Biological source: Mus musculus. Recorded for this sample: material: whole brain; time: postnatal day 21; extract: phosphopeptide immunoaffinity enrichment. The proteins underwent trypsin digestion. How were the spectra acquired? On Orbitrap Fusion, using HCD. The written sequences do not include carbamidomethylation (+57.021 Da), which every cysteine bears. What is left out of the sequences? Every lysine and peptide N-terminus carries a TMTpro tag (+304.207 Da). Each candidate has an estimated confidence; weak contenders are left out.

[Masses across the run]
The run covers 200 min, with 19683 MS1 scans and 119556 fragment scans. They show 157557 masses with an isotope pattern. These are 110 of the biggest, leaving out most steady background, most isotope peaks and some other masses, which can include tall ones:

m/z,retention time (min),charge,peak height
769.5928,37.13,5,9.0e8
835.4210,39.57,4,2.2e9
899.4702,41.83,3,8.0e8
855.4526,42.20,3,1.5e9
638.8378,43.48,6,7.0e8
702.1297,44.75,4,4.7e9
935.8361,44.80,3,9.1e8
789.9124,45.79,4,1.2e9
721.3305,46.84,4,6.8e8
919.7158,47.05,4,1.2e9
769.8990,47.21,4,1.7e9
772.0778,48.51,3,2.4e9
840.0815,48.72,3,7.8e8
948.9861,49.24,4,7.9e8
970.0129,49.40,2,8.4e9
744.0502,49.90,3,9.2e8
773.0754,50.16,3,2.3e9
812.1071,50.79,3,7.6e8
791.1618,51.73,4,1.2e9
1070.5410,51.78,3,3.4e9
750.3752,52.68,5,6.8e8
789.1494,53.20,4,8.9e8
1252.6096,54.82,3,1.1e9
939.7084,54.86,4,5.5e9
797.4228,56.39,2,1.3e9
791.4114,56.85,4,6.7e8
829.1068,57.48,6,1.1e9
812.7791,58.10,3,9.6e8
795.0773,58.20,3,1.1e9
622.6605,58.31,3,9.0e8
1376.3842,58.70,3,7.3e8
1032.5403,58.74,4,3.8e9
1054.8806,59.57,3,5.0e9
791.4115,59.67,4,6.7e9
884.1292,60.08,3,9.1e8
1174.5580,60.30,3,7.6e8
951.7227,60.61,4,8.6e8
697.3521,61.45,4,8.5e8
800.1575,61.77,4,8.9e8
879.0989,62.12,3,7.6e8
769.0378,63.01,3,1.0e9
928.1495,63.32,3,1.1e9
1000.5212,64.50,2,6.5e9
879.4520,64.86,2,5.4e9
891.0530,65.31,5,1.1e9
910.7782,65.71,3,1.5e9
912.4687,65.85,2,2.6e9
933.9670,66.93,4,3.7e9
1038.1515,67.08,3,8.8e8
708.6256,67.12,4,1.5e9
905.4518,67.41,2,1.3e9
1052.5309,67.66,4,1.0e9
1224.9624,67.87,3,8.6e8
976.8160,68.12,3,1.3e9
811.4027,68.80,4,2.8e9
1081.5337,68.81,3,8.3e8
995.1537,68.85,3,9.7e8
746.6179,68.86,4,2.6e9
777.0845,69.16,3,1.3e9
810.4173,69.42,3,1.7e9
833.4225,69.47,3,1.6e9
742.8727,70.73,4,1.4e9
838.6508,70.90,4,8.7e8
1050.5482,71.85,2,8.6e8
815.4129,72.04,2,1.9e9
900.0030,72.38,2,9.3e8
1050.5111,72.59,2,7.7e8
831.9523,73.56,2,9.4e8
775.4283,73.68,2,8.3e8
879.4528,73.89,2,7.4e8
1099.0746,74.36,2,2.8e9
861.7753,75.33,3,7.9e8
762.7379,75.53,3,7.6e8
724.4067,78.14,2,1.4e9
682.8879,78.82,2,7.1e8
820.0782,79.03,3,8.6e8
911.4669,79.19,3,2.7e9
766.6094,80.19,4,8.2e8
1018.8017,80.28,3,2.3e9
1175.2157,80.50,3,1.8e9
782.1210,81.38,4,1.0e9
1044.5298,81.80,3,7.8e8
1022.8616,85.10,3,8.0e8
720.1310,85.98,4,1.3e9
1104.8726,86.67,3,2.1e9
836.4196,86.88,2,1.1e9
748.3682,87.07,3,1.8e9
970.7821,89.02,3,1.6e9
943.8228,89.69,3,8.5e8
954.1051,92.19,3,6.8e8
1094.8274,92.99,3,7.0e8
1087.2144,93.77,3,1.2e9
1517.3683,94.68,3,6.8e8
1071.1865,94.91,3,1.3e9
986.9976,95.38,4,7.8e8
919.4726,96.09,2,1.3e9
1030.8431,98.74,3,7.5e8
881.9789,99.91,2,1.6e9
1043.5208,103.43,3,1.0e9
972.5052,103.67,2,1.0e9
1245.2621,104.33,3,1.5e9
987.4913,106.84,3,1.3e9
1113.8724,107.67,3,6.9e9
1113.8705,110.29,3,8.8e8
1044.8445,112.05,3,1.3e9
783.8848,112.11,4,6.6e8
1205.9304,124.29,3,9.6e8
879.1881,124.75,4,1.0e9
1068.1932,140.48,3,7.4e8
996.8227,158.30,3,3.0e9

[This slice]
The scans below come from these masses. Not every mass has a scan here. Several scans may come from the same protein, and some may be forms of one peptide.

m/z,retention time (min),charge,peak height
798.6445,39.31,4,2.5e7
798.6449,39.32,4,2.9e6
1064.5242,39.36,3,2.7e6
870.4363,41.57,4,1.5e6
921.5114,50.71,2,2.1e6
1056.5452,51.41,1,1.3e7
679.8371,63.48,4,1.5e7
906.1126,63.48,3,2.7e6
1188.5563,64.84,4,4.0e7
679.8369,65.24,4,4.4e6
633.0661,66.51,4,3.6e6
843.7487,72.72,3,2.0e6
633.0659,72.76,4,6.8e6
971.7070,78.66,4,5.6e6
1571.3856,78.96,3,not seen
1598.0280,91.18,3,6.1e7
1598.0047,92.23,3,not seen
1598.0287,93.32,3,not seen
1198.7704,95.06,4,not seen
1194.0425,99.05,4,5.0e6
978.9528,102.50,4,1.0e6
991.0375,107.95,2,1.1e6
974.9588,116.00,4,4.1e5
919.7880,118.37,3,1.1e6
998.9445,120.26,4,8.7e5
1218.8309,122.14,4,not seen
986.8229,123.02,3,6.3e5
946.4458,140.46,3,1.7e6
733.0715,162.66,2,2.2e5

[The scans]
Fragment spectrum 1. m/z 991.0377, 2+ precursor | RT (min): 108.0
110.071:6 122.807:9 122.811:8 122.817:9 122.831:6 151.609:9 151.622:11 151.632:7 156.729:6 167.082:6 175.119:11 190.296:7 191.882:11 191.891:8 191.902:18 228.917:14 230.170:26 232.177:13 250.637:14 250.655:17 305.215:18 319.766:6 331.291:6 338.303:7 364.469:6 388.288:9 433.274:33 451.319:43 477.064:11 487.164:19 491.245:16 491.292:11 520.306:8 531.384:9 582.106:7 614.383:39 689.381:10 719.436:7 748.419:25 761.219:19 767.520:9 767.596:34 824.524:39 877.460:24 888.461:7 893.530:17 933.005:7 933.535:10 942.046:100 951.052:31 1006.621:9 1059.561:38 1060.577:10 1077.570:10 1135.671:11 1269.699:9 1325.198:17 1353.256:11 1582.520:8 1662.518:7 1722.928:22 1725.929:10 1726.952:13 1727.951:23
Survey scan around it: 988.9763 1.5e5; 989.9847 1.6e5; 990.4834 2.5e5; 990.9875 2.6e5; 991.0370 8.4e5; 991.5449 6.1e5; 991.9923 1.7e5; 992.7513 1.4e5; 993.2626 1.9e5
Peptide: QSLDELS(+79.97)PIYK
How sure: highly likely
Alternative assignments: none
From: GTP-binding protein Di-Ras1 (Diras1, Q91Z61)
Assignments: 305.215 whole tag | 433.274 b(1) | 451.319 y(1) | 520.306 b(2) | 614.383 y(2) | 748.419 b(4) | 824.524 y(4) | 877.460 b(5) | 942.046 precursor-H3PO4^2 | 1006.621 y(6)-H3PO4 | 1059.561 b(7)-H3PO4 | 1135.671 y(7)-H3PO4 | 1269.699 b(9)-H3PO4

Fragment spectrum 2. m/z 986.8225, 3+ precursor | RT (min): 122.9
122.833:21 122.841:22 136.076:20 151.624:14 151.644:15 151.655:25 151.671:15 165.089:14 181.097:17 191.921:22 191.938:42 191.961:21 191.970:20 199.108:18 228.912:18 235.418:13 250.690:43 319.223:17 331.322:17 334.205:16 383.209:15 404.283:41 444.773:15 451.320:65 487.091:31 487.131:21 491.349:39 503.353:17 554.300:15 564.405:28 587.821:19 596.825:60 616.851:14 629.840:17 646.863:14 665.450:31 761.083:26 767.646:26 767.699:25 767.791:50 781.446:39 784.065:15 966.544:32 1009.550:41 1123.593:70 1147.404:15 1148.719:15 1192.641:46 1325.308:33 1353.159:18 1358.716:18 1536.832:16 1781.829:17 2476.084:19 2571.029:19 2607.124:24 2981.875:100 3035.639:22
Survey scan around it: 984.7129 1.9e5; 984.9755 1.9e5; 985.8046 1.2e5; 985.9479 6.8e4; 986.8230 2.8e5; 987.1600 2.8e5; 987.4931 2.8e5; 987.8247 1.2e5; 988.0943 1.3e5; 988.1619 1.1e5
Peptide: VVYDLDNPTYTT(+79.97)PEEGDTLK
How sure: about even
Alternative assignments: VVYDLDNPT(+79.97)YTTPEEGDTLK (less likely); VVYDLDNPTY(+79.97)TTPEEGDTLK (less likely); VVYDLDNPTYT(+79.97)TPEEGDTLK (less likely)
The doubt is over which residue is modified.
From: Cytosolic carboxypeptidase 1 (Agtpbp1, Q641K1)
Assignments for the leading candidate: 136.076 imm. Y | 404.283 b(1) | 451.320 y(1) | 503.353 b(2) | 564.405 y(2) | 587.821 y(8)-H2O^2 | 596.825 y(8)^2 | 665.450 y(3) | 781.446 b(4) | 966.544 y(6) | 1009.550 b(6) | 1123.593 b(7) | 1192.641 y(8)

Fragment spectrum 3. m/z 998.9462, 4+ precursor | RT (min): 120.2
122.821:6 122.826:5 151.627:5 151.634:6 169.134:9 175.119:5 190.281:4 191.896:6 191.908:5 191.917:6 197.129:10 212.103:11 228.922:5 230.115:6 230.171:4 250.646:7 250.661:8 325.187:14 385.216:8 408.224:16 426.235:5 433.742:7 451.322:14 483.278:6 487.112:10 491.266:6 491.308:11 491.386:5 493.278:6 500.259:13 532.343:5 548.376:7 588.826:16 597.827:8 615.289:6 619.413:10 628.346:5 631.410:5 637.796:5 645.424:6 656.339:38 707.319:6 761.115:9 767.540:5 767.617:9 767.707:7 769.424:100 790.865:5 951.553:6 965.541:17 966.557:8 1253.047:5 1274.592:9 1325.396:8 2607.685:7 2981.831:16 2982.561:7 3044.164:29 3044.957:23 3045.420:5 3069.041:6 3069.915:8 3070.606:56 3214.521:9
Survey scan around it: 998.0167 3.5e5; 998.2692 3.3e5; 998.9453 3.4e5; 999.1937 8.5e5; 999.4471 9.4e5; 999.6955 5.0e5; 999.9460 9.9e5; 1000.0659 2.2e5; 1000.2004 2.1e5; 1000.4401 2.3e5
Peptide: MGYLPVQTVLEGDNM(+15.99)ETPASS(+79.97)PQLS(+79.97)HDDTHSR
How sure: about even
Alternative assignments: MGYLPVQT(+79.97)VLEGDNM(+15.99)ETPASSPQLS(+79.97)HDDTHSR (less likely); MGYLPVQTVLEGDNM(+15.99)ET(+79.97)PASSPQLS(+79.97)HDDTHSR (less likely); MGYLPVQTVLEGDNM(+15.99)ETPAS(+79.97)SPQLS(+79.97)HDDTHSR (less likely)
The doubt is over which residue is modified.
From: Dystrophin Dp71ab (Dmd, A0A023ZTV5)
Assignments for the leading candidate: 175.119 y(1) | 325.187 int. PVQ | 426.235 int. PVQT | 493.278 b(2) | 500.259 y(4) | 615.289 y(5) | 628.346 a(3) | 637.796 y(11)-H3PO4^2 | 656.339 b(3) | 769.424 b(4) | 965.541 b(6) | 1274.592 y(11)-H3PO4

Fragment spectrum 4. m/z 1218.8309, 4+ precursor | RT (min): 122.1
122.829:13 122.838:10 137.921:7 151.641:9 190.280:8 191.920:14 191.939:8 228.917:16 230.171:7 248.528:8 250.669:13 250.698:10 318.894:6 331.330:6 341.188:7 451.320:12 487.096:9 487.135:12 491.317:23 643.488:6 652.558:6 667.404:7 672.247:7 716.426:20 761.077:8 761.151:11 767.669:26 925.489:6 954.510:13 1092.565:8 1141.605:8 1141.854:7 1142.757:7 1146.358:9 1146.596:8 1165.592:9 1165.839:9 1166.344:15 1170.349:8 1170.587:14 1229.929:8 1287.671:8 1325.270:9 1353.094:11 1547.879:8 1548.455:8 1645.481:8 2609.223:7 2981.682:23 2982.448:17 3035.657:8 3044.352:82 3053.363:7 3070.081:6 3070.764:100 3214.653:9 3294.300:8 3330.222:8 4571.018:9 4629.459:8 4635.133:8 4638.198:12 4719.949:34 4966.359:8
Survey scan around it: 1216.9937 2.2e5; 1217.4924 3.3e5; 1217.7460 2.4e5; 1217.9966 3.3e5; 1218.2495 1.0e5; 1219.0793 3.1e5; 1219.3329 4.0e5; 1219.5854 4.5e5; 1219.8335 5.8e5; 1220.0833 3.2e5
Peptide: not identified

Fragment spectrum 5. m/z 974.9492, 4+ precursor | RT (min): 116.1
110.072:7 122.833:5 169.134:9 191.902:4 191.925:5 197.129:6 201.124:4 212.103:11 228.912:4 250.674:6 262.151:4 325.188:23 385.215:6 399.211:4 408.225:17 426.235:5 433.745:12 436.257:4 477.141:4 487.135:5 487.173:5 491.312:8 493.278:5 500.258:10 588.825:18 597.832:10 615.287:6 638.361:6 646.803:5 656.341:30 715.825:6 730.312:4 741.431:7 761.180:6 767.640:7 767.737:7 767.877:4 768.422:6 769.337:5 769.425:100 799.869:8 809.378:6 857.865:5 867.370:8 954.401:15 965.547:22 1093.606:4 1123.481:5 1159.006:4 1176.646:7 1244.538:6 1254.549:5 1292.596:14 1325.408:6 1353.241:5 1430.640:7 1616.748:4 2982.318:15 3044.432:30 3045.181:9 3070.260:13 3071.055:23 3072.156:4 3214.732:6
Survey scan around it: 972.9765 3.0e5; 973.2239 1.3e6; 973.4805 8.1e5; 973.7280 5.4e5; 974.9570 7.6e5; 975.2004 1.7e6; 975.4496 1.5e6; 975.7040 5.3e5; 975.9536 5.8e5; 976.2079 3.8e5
Peptide: MGYLPVQTVLEGDNMETPASS(+79.97)PQLSHDDTHSR
How sure: more likely than not
Alternative assignments: MGYLPVQTVLEGDNMETPAS(+79.97)SPQLSHDDTHSR (less likely)
The doubt is over which residue is modified.
From: Dystrophin Dp71ab (Dmd, A0A023ZTV5)
Assignments for the leading candidate: 110.072 imm. H | 169.134 int. PV-CO | 197.129 int. PV | 201.124 int. TV | 262.151 y(2) | 325.188 int. PVQ | 399.211 y(3) | 426.235 int. PVQT | 436.257 b(1) | 493.278 b(2) | 500.258 y(4) | 615.287 y(5) | 646.803 y(11)^2 | 656.341 b(3) | 730.312 y(6) | 741.431 a(4) | 769.425 b(4) | 857.865 y(15)^2 | 867.370 y(7) | 954.401 y(8) | 965.547 b(6) | 1093.606 b(7) | 1176.646 b(8)-H2O | 1292.596 y(11) | 1616.748 y(15)-H3PO4

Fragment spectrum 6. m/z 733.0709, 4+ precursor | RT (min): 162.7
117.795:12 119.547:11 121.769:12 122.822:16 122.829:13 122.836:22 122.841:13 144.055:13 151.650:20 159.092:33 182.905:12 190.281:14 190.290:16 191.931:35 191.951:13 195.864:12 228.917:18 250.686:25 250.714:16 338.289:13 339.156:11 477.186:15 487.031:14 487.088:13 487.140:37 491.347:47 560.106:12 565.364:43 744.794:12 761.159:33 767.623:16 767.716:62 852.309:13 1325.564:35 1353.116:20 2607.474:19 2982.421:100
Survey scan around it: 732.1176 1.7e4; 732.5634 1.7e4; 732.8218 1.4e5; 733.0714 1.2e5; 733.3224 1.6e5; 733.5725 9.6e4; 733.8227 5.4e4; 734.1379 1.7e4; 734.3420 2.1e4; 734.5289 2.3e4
Peptide: unidentified

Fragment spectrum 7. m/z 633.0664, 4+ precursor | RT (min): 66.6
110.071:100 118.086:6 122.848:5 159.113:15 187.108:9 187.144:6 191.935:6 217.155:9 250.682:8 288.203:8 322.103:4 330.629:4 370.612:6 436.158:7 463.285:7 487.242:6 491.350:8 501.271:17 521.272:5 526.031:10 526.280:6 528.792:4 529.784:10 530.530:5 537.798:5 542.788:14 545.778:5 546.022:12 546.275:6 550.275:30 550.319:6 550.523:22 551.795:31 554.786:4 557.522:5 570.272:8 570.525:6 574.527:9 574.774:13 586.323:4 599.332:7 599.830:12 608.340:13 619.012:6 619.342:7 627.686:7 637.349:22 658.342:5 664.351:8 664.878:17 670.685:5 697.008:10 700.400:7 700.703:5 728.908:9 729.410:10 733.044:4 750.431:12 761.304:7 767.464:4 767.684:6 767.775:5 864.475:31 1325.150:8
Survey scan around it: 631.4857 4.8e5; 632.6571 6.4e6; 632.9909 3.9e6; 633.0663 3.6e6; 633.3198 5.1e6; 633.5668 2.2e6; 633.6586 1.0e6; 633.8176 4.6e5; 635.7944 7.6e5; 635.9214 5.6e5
Peptide: SASSLNHTILAGVHS(+79.97)NDHSVV
How sure: about even
Alternative assignments: SASSLNHTILAGVHSNDHS(+79.97)VV (about even)
The doubt is over which residue is modified.
From: Lysophosphatidic acid receptor 1 (Lpar1, P61793)
Assignments for the leading candidate: 110.071 imm. H | 118.086 y(1) | 159.113 int. SV-CO | 187.108 int. SV | 217.155 y(2) | 463.285 b(2) | 501.271 b(7)^2 | 542.788 b(8)-H2O^2 | 550.319 b(3) | 551.795 b(8)^2 | 599.332 b(9)-H2O^2 | 599.830 b(9)-NH3^2 | 608.340 b(9)^2 | 619.342 b(4)-H2O | 637.349 b(4) | 664.878 b(10)^2 | 697.008 b(17)^3 | 700.400 b(11)^2 | 728.908 b(12)^2 | 729.410 b(12)^2 iso1 | 750.431 b(5) | 864.475 b(6)

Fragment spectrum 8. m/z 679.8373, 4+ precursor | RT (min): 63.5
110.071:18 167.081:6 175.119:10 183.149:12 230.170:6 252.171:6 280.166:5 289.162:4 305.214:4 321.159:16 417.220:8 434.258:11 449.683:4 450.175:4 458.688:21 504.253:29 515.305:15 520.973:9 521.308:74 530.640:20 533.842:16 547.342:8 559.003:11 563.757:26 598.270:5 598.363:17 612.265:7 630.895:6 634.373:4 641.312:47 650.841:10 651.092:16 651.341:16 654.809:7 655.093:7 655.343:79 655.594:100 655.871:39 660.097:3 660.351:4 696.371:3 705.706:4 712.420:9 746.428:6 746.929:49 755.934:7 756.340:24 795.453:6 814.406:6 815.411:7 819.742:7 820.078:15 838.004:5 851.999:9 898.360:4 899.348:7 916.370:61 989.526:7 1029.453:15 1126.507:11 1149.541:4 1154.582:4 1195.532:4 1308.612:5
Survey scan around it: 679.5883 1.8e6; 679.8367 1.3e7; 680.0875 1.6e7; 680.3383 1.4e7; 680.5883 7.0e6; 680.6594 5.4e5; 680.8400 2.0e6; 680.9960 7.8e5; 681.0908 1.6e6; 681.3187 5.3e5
Peptide: ELSKEDLS(+79.97)PICDHSQNR
How sure: almost certain
Alternative assignments: none
From: Tyrosine-protein phosphatase non-receptor type 2 (Ptpn2, Q06180)
Assignments: 110.071 imm. H | 175.119 y(1) | 289.162 y(2) | 305.214 whole tag | 321.159 y(5)^2 | 417.220 y(3) | 434.258 b(1) | 449.683 y(7)-H2O^2 | 450.175 y(7)-NH3^2 | 458.688 y(7)^2 | 504.253 y(4) | 533.842 b(4)^2 | 547.342 b(2) | 563.757 y(9)^2 | 598.270 y(10)-H3PO4^2 | 598.363 b(5)^2 | 634.373 b(3) | 641.312 y(5) | 654.809 y(11)-H3PO4^2 | 655.343 precursor-H3PO4^4 | 655.594 precursor-H3PO4^4 iso1 | 655.871 b(6)^2 | 712.420 b(7)^2 | 746.929 b(8)-H3PO4^2 | 756.340 y(6) | 795.453 b(9)-H3PO4^2 | 851.999 b(10)-H3PO4^2 | 898.360 y(7)-H2O | 899.348 y(7)-NH3 | 916.370 y(7) | 989.526 b(12)-H3PO4^2 | 1029.453 y(8) | 1126.507 y(9) | 1195.532 y(10)-H3PO4 | 1308.612 y(11)-H3PO4

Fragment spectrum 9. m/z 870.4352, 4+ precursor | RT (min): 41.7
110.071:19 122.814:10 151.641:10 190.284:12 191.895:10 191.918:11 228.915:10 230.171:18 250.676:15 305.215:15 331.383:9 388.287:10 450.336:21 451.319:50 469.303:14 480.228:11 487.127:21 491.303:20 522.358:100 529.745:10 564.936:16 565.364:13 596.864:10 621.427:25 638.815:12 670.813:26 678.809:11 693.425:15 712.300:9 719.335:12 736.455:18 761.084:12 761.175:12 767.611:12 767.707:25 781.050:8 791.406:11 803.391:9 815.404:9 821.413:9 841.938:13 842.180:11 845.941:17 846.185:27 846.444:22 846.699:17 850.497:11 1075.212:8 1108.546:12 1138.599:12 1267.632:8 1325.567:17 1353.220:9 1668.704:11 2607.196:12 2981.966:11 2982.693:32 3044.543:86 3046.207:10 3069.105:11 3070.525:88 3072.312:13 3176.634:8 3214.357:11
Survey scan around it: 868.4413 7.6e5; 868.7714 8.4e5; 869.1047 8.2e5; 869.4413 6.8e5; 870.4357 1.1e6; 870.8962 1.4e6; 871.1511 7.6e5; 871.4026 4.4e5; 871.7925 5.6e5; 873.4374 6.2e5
Peptide: unknown

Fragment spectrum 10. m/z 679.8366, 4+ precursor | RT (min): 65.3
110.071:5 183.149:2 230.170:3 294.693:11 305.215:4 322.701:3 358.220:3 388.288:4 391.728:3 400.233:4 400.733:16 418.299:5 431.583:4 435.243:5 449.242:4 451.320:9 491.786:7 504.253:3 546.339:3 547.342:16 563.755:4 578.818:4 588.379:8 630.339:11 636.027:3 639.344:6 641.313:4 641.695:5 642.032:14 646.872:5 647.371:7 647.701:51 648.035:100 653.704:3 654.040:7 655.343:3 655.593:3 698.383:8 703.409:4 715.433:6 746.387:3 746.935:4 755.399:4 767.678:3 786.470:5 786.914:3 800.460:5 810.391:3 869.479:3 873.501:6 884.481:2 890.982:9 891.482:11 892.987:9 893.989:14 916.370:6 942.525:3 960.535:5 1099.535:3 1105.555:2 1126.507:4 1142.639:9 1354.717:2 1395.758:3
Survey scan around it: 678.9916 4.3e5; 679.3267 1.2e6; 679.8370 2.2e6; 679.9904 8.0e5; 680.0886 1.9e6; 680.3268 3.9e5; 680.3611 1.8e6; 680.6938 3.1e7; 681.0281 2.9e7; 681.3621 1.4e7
Same precursor as scan 8, but 2 min later. A modification may sit on another residue here, which would move the fragments between the two sites. Recurring here: scan 8's b(2), y(4), y(5), y(7), y(9) and y(9)^2.
Peptide: ELS(+79.97)KEDLSPICDHSQNR
How sure: more likely than not
Alternative assignments: ELSKEDLS(+79.97)PICDHSQNR (less likely)
The doubt is over which residue is modified.
From: Tyrosine-protein phosphatase non-receptor type 2 (Ptpn2, Q06180)
Assignments for the leading candidate: 110.071 imm. H | 305.215 whole tag | 504.253 y(4) | 547.342 b(2) | 563.755 y(9)^2 | 641.313 y(5) | 646.872 b(6)-H3PO4^2 | 647.371 b(6)-H3PO4^2 iso1 | 655.343 precursor-H3PO4^4 | 655.593 precursor-H3PO4^4 iso1 | 703.409 b(7)-H3PO4^2 | 746.935 b(8)-H3PO4^2 | 786.914 b(8)-H2O^2 | 916.370 y(7) | 1126.507 y(9)

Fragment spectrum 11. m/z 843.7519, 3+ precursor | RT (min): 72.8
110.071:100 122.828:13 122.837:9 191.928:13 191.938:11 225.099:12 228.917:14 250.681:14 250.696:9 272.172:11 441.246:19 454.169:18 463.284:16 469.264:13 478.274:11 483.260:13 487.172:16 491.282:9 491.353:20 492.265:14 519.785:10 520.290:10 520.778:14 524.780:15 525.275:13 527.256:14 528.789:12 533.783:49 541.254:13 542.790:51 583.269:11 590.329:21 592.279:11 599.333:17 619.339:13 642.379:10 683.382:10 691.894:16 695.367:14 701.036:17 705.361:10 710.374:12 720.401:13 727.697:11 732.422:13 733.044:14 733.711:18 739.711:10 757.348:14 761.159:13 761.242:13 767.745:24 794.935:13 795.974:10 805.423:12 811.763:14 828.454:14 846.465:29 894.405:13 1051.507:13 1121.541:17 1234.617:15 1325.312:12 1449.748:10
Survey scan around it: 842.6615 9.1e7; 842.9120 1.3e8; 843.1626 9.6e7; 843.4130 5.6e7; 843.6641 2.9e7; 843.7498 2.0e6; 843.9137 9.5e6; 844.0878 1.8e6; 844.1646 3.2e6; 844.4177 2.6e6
Peptide: SASS(+79.97)LNHTILAGVHSNDHSVV
How sure: about even
Alternative assignments: SAS(+79.97)SLNHTILAGVHSNDHSVV (less likely); S(+79.97)ASSLNHTILAGVHSNDHSVV (less likely)
The doubt is over which residue is modified.
From: Lysophosphatidic acid receptor 1 (Lpar1, P61793)
Assignments for the leading candidate: 110.071 imm. H | 441.246 y(4) | 454.169 int. HSND | 463.284 b(2) | 492.265 b(7)-H3PO4^2 | 541.254 b(7)^2 | 542.790 b(8)-H3PO4^2 | 583.269 b(8)-NH3^2 | 599.333 b(9)-H3PO4^2 | 619.339 b(4)-H3PO4 | 732.422 b(5)-H3PO4 | 757.348 y(7) | 846.465 b(6)-H3PO4 | 894.405 y(8) | 1121.541 y(11) | 1234.617 y(12)

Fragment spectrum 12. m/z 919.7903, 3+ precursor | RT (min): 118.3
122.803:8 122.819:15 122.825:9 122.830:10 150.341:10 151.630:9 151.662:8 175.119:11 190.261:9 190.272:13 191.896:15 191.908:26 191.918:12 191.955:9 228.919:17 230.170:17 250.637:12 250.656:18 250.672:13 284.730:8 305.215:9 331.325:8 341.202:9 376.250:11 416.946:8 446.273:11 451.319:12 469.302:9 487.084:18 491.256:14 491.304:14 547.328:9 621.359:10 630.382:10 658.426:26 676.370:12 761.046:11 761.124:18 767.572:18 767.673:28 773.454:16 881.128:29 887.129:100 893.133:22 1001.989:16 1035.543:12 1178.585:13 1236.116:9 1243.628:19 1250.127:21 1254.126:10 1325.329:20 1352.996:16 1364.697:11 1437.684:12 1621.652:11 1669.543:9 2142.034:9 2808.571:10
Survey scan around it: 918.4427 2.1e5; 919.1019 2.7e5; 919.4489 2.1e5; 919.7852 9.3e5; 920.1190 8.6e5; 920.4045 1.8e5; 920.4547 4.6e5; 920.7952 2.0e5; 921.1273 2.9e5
Peptide: AKESS(+79.97)EESGEFDDLVSALR
How sure: about even
Alternative assignments: AKES(+79.97)SEESGEFDDLVSALR (about even)
The doubt is over which residue is modified.
From: Disheveled-associated activator of morphogenesis 1 (Daam1, Q8BPM0)
Assignments for the leading candidate: 175.119 y(1) | 305.215 whole tag | 376.250 b(1) | 446.273 y(4) | 469.302 b(3)^2 | 547.328 b(5)-H3PO4^2 | 658.426 y(6) | 676.370 b(7)-H3PO4^2 | 773.454 y(7) | 887.129 precursor-H3PO4^3 | 1035.543 y(9) | 1437.684 y(13)

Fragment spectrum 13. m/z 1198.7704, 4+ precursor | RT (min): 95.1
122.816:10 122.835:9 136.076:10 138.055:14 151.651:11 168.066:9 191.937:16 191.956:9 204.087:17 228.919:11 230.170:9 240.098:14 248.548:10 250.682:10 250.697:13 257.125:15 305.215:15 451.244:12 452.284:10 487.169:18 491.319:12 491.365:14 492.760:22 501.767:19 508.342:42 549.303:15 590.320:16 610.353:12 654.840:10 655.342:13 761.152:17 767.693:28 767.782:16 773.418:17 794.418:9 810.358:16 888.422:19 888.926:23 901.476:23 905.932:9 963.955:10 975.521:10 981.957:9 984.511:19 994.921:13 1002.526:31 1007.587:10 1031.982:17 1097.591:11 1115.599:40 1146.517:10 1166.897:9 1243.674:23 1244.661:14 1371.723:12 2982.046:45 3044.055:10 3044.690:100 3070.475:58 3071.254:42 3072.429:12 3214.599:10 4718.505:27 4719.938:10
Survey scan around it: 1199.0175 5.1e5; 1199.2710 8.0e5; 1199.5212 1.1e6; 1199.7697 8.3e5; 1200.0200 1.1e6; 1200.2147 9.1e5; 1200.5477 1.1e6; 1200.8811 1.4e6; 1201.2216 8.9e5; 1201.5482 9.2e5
Peptide: FTGYQTIQQQS(+79.97)S(+79.97)SETEGEGGNTADASSEEEGDRVEDGK
How sure: less likely
Alternative assignments: FTGYQTIQQQS(+79.97)SS(+79.97)ETEGEGGNTADASSEEEGDRVEDGK (less likely); FTGYQTIQQQSS(+79.97)S(+79.97)ETEGEGGNTADASSEEEGDRVEDGK (less likely); FTGYQTIQQQSSSETEGEGGNTADAS(+79.97)S(+79.97)EEEGDRVEDGK (less likely)
The doubt is over which residue is modified.
From: Hepatoma-derived growth factor-related protein 3 (Hdgfl3, Q9JMG7), if the peptide is right
Assignments for the leading candidate: 136.076 imm. Y | 305.215 whole tag | 452.284 b(1) | 491.319 y(2)-NH3 | 508.342 y(2) | 590.320 y(8)^2 | 610.353 b(3) | 654.840 y(9)^2 | 655.342 y(9)^2 iso1 | 773.418 b(4) | 901.476 b(5) | 963.955 y(15)^2 | 984.511 b(6)-H2O | 1002.526 b(6) | 1007.587 y(6) | 1097.591 b(7)-H2O | 1115.599 b(7) | 1243.674 b(8) | 1371.723 b(9)

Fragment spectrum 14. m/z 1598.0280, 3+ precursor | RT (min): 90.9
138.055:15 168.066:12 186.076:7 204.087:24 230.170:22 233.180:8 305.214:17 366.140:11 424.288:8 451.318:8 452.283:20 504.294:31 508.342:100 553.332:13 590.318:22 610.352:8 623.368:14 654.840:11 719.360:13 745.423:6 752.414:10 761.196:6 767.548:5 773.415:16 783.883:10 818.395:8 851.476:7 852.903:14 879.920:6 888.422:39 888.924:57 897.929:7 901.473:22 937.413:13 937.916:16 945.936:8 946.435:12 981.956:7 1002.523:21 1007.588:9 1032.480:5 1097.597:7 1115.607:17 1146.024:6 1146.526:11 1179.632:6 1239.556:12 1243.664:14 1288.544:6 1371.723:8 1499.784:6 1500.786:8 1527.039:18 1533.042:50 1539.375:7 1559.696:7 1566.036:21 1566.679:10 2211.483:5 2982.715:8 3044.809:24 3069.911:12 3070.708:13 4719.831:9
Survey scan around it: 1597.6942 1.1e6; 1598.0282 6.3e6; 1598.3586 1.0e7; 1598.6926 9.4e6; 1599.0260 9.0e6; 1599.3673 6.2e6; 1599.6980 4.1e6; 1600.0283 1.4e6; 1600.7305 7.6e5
Peptide: FTGYQTIQQQSSSETEGEGGNTADAS(+79.97)S(+79.97)EEEGDRVEDGK
How sure: more likely than not
Alternative assignments: none
From: Hepatoma-derived growth factor-related protein 3 (Hdgfl3, Q9JMG7), if the peptide is right
Assignments: 305.214 whole tag | 424.288 a(1) | 451.318 y(1) | 452.283 b(1) | 504.294 y(6)^2 | 508.342 y(2) | 553.332 b(2) | 590.318 y(8)^2 | 610.352 b(3) | 623.368 y(3) | 654.840 y(9)^2 | 719.360 y(10)^2 | 745.423 a(4) | 752.414 y(4) | 773.415 b(4) | 783.883 y(11)^2 | 818.395 y(12)-H3PO4^2 | 851.476 y(5) | 901.473 b(5) | 937.413 y(14)-H3PO4^2 | 937.916 y(14)-H3PO4^2 iso1 | 1002.523 b(6) | 1007.588 y(6) | 1097.597 b(7)-H2O | 1115.607 b(7) | 1179.632 y(8) | 1243.664 b(8) | 1371.723 b(9) | 1499.784 b(10) | 1500.786 b(10) iso1

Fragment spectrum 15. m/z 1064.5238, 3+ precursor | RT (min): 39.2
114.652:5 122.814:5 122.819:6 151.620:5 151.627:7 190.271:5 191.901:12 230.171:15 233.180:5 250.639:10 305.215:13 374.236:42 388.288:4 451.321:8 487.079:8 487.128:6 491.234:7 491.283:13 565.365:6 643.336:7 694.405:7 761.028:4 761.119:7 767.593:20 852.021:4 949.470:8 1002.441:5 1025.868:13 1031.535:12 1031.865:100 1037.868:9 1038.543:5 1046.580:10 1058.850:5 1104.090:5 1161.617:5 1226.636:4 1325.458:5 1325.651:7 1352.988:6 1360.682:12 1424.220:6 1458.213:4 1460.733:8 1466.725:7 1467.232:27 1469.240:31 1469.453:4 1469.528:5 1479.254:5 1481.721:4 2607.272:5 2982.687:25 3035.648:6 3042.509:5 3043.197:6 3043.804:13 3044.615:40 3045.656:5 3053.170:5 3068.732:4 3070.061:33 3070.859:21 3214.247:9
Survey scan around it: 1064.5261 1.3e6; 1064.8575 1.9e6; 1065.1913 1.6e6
Peptide: S(+79.97)PGDEDDKDCKEEENK
How sure: almost certain
Alternative assignments: none
From: Hepatoma-derived growth factor-related protein 3 (Hdgfl3, Q9JMG7)
Assignments: 305.215 whole tag | 451.321 y(1) | 565.365 y(2) | 643.336 b(4)-H3PO4 | 694.405 y(3) | 1002.441 b(7)-H3PO4 | 1031.865 precursor-H3PO4^3 | 1046.580 y(9)^2 | 1058.850 precursor-NH3^3 | 1104.090 y(10)^2 | 1161.617 y(11)^2 | 1360.682 y(15)^2

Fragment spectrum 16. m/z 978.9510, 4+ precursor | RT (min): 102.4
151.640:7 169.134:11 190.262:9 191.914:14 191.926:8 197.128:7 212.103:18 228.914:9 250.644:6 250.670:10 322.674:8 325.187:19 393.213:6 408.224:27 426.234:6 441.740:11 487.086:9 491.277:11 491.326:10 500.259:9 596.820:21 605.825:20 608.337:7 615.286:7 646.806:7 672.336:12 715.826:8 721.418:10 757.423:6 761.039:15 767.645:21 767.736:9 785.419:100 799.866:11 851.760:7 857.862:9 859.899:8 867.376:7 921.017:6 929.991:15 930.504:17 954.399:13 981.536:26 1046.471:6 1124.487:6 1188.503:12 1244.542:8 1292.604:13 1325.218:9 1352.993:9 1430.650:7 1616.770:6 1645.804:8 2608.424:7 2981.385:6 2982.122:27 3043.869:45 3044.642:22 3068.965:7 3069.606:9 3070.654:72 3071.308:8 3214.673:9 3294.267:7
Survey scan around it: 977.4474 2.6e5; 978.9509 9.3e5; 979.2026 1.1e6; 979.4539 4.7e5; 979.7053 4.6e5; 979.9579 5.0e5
Peptide: M(+15.99)GYLPVQTVLEGDNMETPASS(+79.97)PQLSHDDTHSR
How sure: more likely than not
Alternative assignments: M(+15.99)GYLPVQTVLEGDNMETPAS(+79.97)SPQLSHDDTHSR (less likely)
The doubt is over which residue is modified.
From: Dystrophin Dp71ab (Dmd, A0A023ZTV5)
Assignments for the leading candidate: 325.187 int. PVQ | 426.234 int. PVQT | 500.259 y(4) | 608.337 b(3)-CH4SO | 615.286 y(5) | 646.806 y(11)^2 | 672.336 b(3) | 721.418 b(4)-CH4SO | 757.423 a(4) | 785.419 b(4) | 857.862 y(15)^2 | 867.376 y(7) | 954.399 y(8) | 981.536 b(6) | 1046.471 y(19)-H3PO4^2 | 1292.604 y(11) | 1616.770 y(15)-H3PO4

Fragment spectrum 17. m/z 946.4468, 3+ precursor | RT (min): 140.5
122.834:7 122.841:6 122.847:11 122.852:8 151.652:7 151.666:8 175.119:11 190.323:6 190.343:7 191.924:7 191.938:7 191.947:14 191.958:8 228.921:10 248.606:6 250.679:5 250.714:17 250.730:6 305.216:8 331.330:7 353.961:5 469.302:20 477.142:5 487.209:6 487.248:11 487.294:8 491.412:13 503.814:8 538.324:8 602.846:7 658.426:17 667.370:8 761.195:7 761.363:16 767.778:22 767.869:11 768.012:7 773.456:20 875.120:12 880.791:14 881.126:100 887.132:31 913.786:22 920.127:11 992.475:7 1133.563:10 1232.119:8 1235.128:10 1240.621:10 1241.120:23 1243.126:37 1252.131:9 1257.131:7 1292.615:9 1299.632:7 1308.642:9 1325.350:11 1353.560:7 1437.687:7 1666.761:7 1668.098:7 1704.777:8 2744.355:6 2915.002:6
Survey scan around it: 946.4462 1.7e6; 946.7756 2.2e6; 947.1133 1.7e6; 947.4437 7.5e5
Peptide: AKES(+79.97)S(+79.97)EESGEFDDLVSALR
How sure: highly likely
Alternative assignments: none
From: Disheveled-associated activator of morphogenesis 1 (Daam1, Q8BPM0)
Assignments: 175.119 y(1) | 305.216 whole tag | 469.302 b(3)^2 | 503.814 b(4)-H3PO4^2 | 658.426 y(6) | 773.456 y(7) | 913.786 precursor-H3PO4^3 | 1308.642 y(12) | 1437.687 y(13)

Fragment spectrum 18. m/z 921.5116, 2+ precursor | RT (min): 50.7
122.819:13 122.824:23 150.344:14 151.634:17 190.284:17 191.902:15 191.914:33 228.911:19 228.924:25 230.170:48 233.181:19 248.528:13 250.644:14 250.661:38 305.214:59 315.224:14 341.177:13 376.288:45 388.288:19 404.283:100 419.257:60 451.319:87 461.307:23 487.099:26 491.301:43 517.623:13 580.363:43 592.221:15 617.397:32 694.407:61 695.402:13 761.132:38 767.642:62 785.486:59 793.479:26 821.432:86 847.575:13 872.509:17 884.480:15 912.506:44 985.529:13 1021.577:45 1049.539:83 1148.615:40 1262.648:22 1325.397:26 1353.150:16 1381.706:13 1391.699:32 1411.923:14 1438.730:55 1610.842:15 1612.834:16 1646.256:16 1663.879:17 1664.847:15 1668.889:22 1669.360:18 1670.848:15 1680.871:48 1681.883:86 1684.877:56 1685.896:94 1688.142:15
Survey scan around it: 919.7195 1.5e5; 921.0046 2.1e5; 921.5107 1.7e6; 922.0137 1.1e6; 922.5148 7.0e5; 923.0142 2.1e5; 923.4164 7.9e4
Peptide: VGGTSDVEVNEK
How sure: almost certain
Alternative assignments: none
From: 60 kDa heat shock protein, mitochondrial (Hspd1, P63038)
Assignments: 305.214 whole tag | 376.288 a(1) | 404.283 b(1) | 451.319 y(1) | 461.307 b(2) | 580.363 y(2) | 694.407 y(3) | 793.479 y(4) | 821.432 b(6) | 912.506 precursor-H2O^2 | 1021.577 y(6) | 1049.539 b(8) | 1148.615 b(9) | 1262.648 b(10) | 1381.706 y(10) | 1391.699 b(11) | 1438.730 y(11)

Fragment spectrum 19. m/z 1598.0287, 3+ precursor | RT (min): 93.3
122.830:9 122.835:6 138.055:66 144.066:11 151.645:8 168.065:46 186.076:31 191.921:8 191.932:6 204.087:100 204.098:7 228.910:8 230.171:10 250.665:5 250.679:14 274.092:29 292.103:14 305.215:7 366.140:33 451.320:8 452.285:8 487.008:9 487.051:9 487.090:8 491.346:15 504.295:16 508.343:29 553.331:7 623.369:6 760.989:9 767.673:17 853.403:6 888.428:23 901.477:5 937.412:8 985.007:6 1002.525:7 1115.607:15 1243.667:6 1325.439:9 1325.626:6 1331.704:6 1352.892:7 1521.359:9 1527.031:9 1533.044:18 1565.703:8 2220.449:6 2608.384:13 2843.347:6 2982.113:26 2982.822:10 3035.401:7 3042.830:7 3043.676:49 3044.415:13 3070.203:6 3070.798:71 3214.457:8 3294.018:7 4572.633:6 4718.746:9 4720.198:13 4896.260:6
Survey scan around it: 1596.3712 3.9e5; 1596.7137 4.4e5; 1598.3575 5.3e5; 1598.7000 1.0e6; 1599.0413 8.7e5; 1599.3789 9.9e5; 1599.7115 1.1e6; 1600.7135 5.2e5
Peptide: FTGYQTIQQQSSSETEGEGGNTADAS(+79.97)S(+79.97)EEEGDRVEDGK
How sure: about even
Alternative assignments: none
From: Hepatoma-derived growth factor-related protein 3 (Hdgfl3, Q9JMG7), if the peptide is right
Assignments: 305.215 whole tag | 451.320 y(1) | 452.285 b(1) | 504.295 y(6)^2 | 508.343 y(2) | 553.331 b(2) | 623.369 y(3) | 901.477 b(5) | 937.412 y(14)-H3PO4^2 | 1002.525 b(6) | 1115.607 b(7) | 1243.667 b(8)

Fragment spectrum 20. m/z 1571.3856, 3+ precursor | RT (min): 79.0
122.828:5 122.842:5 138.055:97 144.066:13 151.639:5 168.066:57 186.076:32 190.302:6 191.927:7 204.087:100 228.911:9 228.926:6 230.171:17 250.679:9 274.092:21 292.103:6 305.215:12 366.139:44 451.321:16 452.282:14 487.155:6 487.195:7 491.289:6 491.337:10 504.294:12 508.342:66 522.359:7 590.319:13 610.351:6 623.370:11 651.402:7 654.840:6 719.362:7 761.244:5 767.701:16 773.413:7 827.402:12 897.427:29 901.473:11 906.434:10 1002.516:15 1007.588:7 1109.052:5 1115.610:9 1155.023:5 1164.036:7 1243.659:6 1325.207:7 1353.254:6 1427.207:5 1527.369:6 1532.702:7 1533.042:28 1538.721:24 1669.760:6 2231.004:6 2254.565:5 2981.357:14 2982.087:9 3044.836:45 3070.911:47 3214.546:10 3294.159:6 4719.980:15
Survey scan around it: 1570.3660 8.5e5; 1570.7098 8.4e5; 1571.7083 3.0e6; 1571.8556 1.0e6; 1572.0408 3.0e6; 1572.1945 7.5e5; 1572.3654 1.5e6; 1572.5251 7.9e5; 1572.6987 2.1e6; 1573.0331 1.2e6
Peptide: FTGYQTIQQQS(+79.97)SSETEGEGGNTADASSEEEGDRVEDGK
How sure: less likely
Alternative assignments: FTGYQTIQQQSSSETEGEGGNTADAS(+79.97)SEEEGDRVEDGK (less likely); FTGYQTIQQQSS(+79.97)SETEGEGGNTADASSEEEGDRVEDGK (less likely); FTGYQTIQQQSSS(+79.97)ETEGEGGNTADASSEEEGDRVEDGK (less likely)
The doubt is over which residue is modified.
From: Hepatoma-derived growth factor-related protein 3 (Hdgfl3, Q9JMG7), if the peptide is right
Assignments for the leading candidate: 305.215 whole tag | 451.321 y(1) | 452.282 b(1) | 504.294 y(6)^2 | 508.342 y(2) | 590.319 y(8)^2 | 610.351 b(3) | 623.370 y(3) | 654.840 y(9)^2 | 719.362 y(10)^2 | 773.413 b(4) | 827.402 y(12)^2 | 897.427 y(14)-H2O^2 | 901.473 b(5) | 906.434 y(14)^2 | 1002.516 b(6) | 1007.588 y(6) | 1115.610 b(7) | 1155.023 y(20)-H2O^2 | 1164.036 y(20)^2 | 1243.659 b(8) | 1538.721 precursor-H3PO4^3

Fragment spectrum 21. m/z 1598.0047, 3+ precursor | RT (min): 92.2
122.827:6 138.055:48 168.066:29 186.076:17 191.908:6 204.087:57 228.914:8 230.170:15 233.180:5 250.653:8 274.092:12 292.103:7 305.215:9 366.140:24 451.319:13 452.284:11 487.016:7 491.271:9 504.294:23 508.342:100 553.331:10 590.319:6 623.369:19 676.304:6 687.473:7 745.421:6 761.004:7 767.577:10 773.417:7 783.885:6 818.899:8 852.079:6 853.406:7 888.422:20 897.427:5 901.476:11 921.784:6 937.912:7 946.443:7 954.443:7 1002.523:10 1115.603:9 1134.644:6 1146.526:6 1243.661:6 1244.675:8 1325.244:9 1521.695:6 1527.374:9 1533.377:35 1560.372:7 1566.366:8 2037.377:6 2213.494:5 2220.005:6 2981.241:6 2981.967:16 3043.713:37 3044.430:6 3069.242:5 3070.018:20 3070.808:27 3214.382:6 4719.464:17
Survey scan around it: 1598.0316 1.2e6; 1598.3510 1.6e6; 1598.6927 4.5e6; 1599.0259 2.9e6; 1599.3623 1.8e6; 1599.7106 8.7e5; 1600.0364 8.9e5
Peptide: FTGYQTIQQQS(+79.97)SSETEGEGGNTADASS(+79.97)EEEGDRVEDGK
How sure: less likely
Alternative assignments: FTGYQTIQQQS(+79.97)SSETEGEGGNTADAS(+79.97)SEEEGDRVEDGK (less likely); FTGYQTIQQQSS(+79.97)SETEGEGGNTADASS(+79.97)EEEGDRVEDGK (less likely); FTGYQTIQQQSSS(+79.97)ETEGEGGNTADASS(+79.97)EEEGDRVEDGK (less likely)
The doubt is over which residue is modified.
From: Hepatoma-derived growth factor-related protein 3 (Hdgfl3, Q9JMG7), if the peptide is right
Assignments for the leading candidate: 305.215 whole tag | 451.319 y(1) | 452.284 b(1) | 504.294 y(6)^2 | 508.342 y(2) | 553.331 b(2) | 590.319 y(8)^2 | 623.369 y(3) | 745.421 a(4) | 773.417 b(4) | 783.885 y(11)^2 | 897.427 y(14)-H3PO4^2 | 901.476 b(5) | 937.912 y(14)-NH3^2 | 1002.523 b(6) | 1115.603 b(7) | 1243.661 b(8)

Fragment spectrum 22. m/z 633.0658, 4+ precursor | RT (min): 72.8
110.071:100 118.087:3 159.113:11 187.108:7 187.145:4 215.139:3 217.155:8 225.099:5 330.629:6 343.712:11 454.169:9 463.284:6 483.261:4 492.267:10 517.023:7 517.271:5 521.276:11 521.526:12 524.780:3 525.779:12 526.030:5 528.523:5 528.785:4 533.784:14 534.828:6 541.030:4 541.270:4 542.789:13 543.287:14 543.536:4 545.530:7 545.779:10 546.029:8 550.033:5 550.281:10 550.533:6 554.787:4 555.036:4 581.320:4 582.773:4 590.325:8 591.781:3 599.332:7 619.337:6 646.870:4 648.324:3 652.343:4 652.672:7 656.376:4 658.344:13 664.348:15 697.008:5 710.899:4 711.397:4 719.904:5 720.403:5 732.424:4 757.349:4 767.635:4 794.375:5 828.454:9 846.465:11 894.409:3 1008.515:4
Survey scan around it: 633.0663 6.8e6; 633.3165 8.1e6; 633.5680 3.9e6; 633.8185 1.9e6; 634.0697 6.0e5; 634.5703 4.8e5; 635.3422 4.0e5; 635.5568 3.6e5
Peptide: SASS(+79.97)LNHTILAGVHSNDHSVV
How sure: about even
Alternative assignments: SAS(+79.97)SLNHTILAGVHSNDHSVV (about even)
The doubt is over which residue is modified.
From: Lysophosphatidic acid receptor 1 (Lpar1, P61793)
Assignments for the leading candidate: 110.071 imm. H | 118.087 y(1) | 217.155 y(2) | 454.169 int. HSND | 463.284 b(2) | 492.267 b(7)-H3PO4^2 | 542.789 b(8)-H3PO4^2 | 543.287 b(8)-H3PO4^2 iso1 | 582.773 b(8)-H2O^2 | 591.781 b(8)^2 | 599.332 b(9)-H3PO4^2 | 619.337 b(4)-H3PO4 | 648.324 b(9)^2 | 697.008 b(17)^3 | 719.904 b(12)-H3PO4^2 | 720.403 b(12)-H3PO4^2 iso1 | 732.424 b(5)-H3PO4 | 757.349 y(7) | 846.465 b(6)-H3PO4 | 894.409 y(8)

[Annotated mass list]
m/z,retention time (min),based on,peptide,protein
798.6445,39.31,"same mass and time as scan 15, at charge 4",S(+79.97)PGDEDDKDCKEEENK,Hdgfl3
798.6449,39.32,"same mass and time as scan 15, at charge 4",S(+79.97)PGDEDDKDCKEEENK,Hdgfl3
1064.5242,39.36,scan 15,S(+79.97)PGDEDDKDCKEEENK,Hdgfl3
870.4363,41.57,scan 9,no label,-
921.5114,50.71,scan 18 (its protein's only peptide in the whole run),VGGTSDVEVNEK,Hspd1 (rests on one peptide)
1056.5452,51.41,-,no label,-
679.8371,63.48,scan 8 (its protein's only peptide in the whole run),ELSKEDLS(+79.97)PICDHSQNR,Ptpn2 (rests on one peptide)
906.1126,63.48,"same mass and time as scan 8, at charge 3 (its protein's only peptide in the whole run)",ELSKEDLS(+79.97)PICDHSQNR,Ptpn2 (rests on one peptide)
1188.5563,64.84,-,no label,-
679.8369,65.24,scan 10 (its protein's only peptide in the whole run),ELS(+79.97)KEDLSPICDHSQNR (site uncertain),Ptpn2 (rests on one peptide)
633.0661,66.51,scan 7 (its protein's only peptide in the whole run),SASSLNHTILAGVHS(+79.97)NDHSVV (site uncertain),Lpar1 (rests on one peptide)
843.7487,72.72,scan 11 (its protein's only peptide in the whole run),SASS(+79.97)LNHTILAGVHSNDHSVV (site uncertain),Lpar1 (rests on one peptide)
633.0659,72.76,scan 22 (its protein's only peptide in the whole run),SASS(+79.97)LNHTILAGVHSNDHSVV (site uncertain),Lpar1 (rests on one peptide)
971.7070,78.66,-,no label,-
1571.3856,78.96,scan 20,FTGYQTIQQQS(+79.97)SSETEGEGGNTADASSEEEGDRVEDGK (only a guess),"Hdgfl3, if the peptide is right"
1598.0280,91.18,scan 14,FTGYQTIQQQSSSETEGEGGNTADAS(+79.97)S(+79.97)EEEGDRVEDGK (uncertain),"Hdgfl3, if the peptide is right"
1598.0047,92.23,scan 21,FTGYQTIQQQS(+79.97)SSETEGEGGNTADASS(+79.97)EEEGDRVEDGK (only a guess),"Hdgfl3, if the peptide is right"
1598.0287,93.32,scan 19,FTGYQTIQQQSSSETEGEGGNTADAS(+79.97)S(+79.97)EEEGDRVEDGK (only a guess),"Hdgfl3, if the peptide is right"
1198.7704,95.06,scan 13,FTGYQTIQQQS(+79.97)S(+79.97)SETEGEGGNTADASSEEEGDRVEDGK (only a guess),"Hdgfl3, if the peptide is right"
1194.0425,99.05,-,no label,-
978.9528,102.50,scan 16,M(+15.99)GYLPVQTVLEGDNMETPASS(+79.97)PQLSHDDTHSR (site uncertain),Dmd
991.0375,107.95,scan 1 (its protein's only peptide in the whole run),QSLDELS(+79.97)PIYK,Diras1 (rests on one peptide)
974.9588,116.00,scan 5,MGYLPVQTVLEGDNMETPASS(+79.97)PQLSHDDTHSR (site uncertain),Dmd
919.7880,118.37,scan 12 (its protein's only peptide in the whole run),AKESS(+79.97)EESGEFDDLVSALR (site uncertain),Daam1 (rests on one peptide)
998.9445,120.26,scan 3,MGYLPVQTVLEGDNM(+15.99)ETPASS(+79.97)PQLS(+79.97)HDDTHSR (site uncertain),Dmd
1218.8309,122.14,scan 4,no label,-
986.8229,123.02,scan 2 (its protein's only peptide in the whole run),VVYDLDNPTYTT(+79.97)PEEGDTLK (site uncertain),Agtpbp1 (rests on one peptide)
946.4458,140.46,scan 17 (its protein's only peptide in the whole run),AKES(+79.97)S(+79.97)EESGEFDDLVSALR,Daam1 (rests on one peptide)
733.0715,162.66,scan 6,no label,-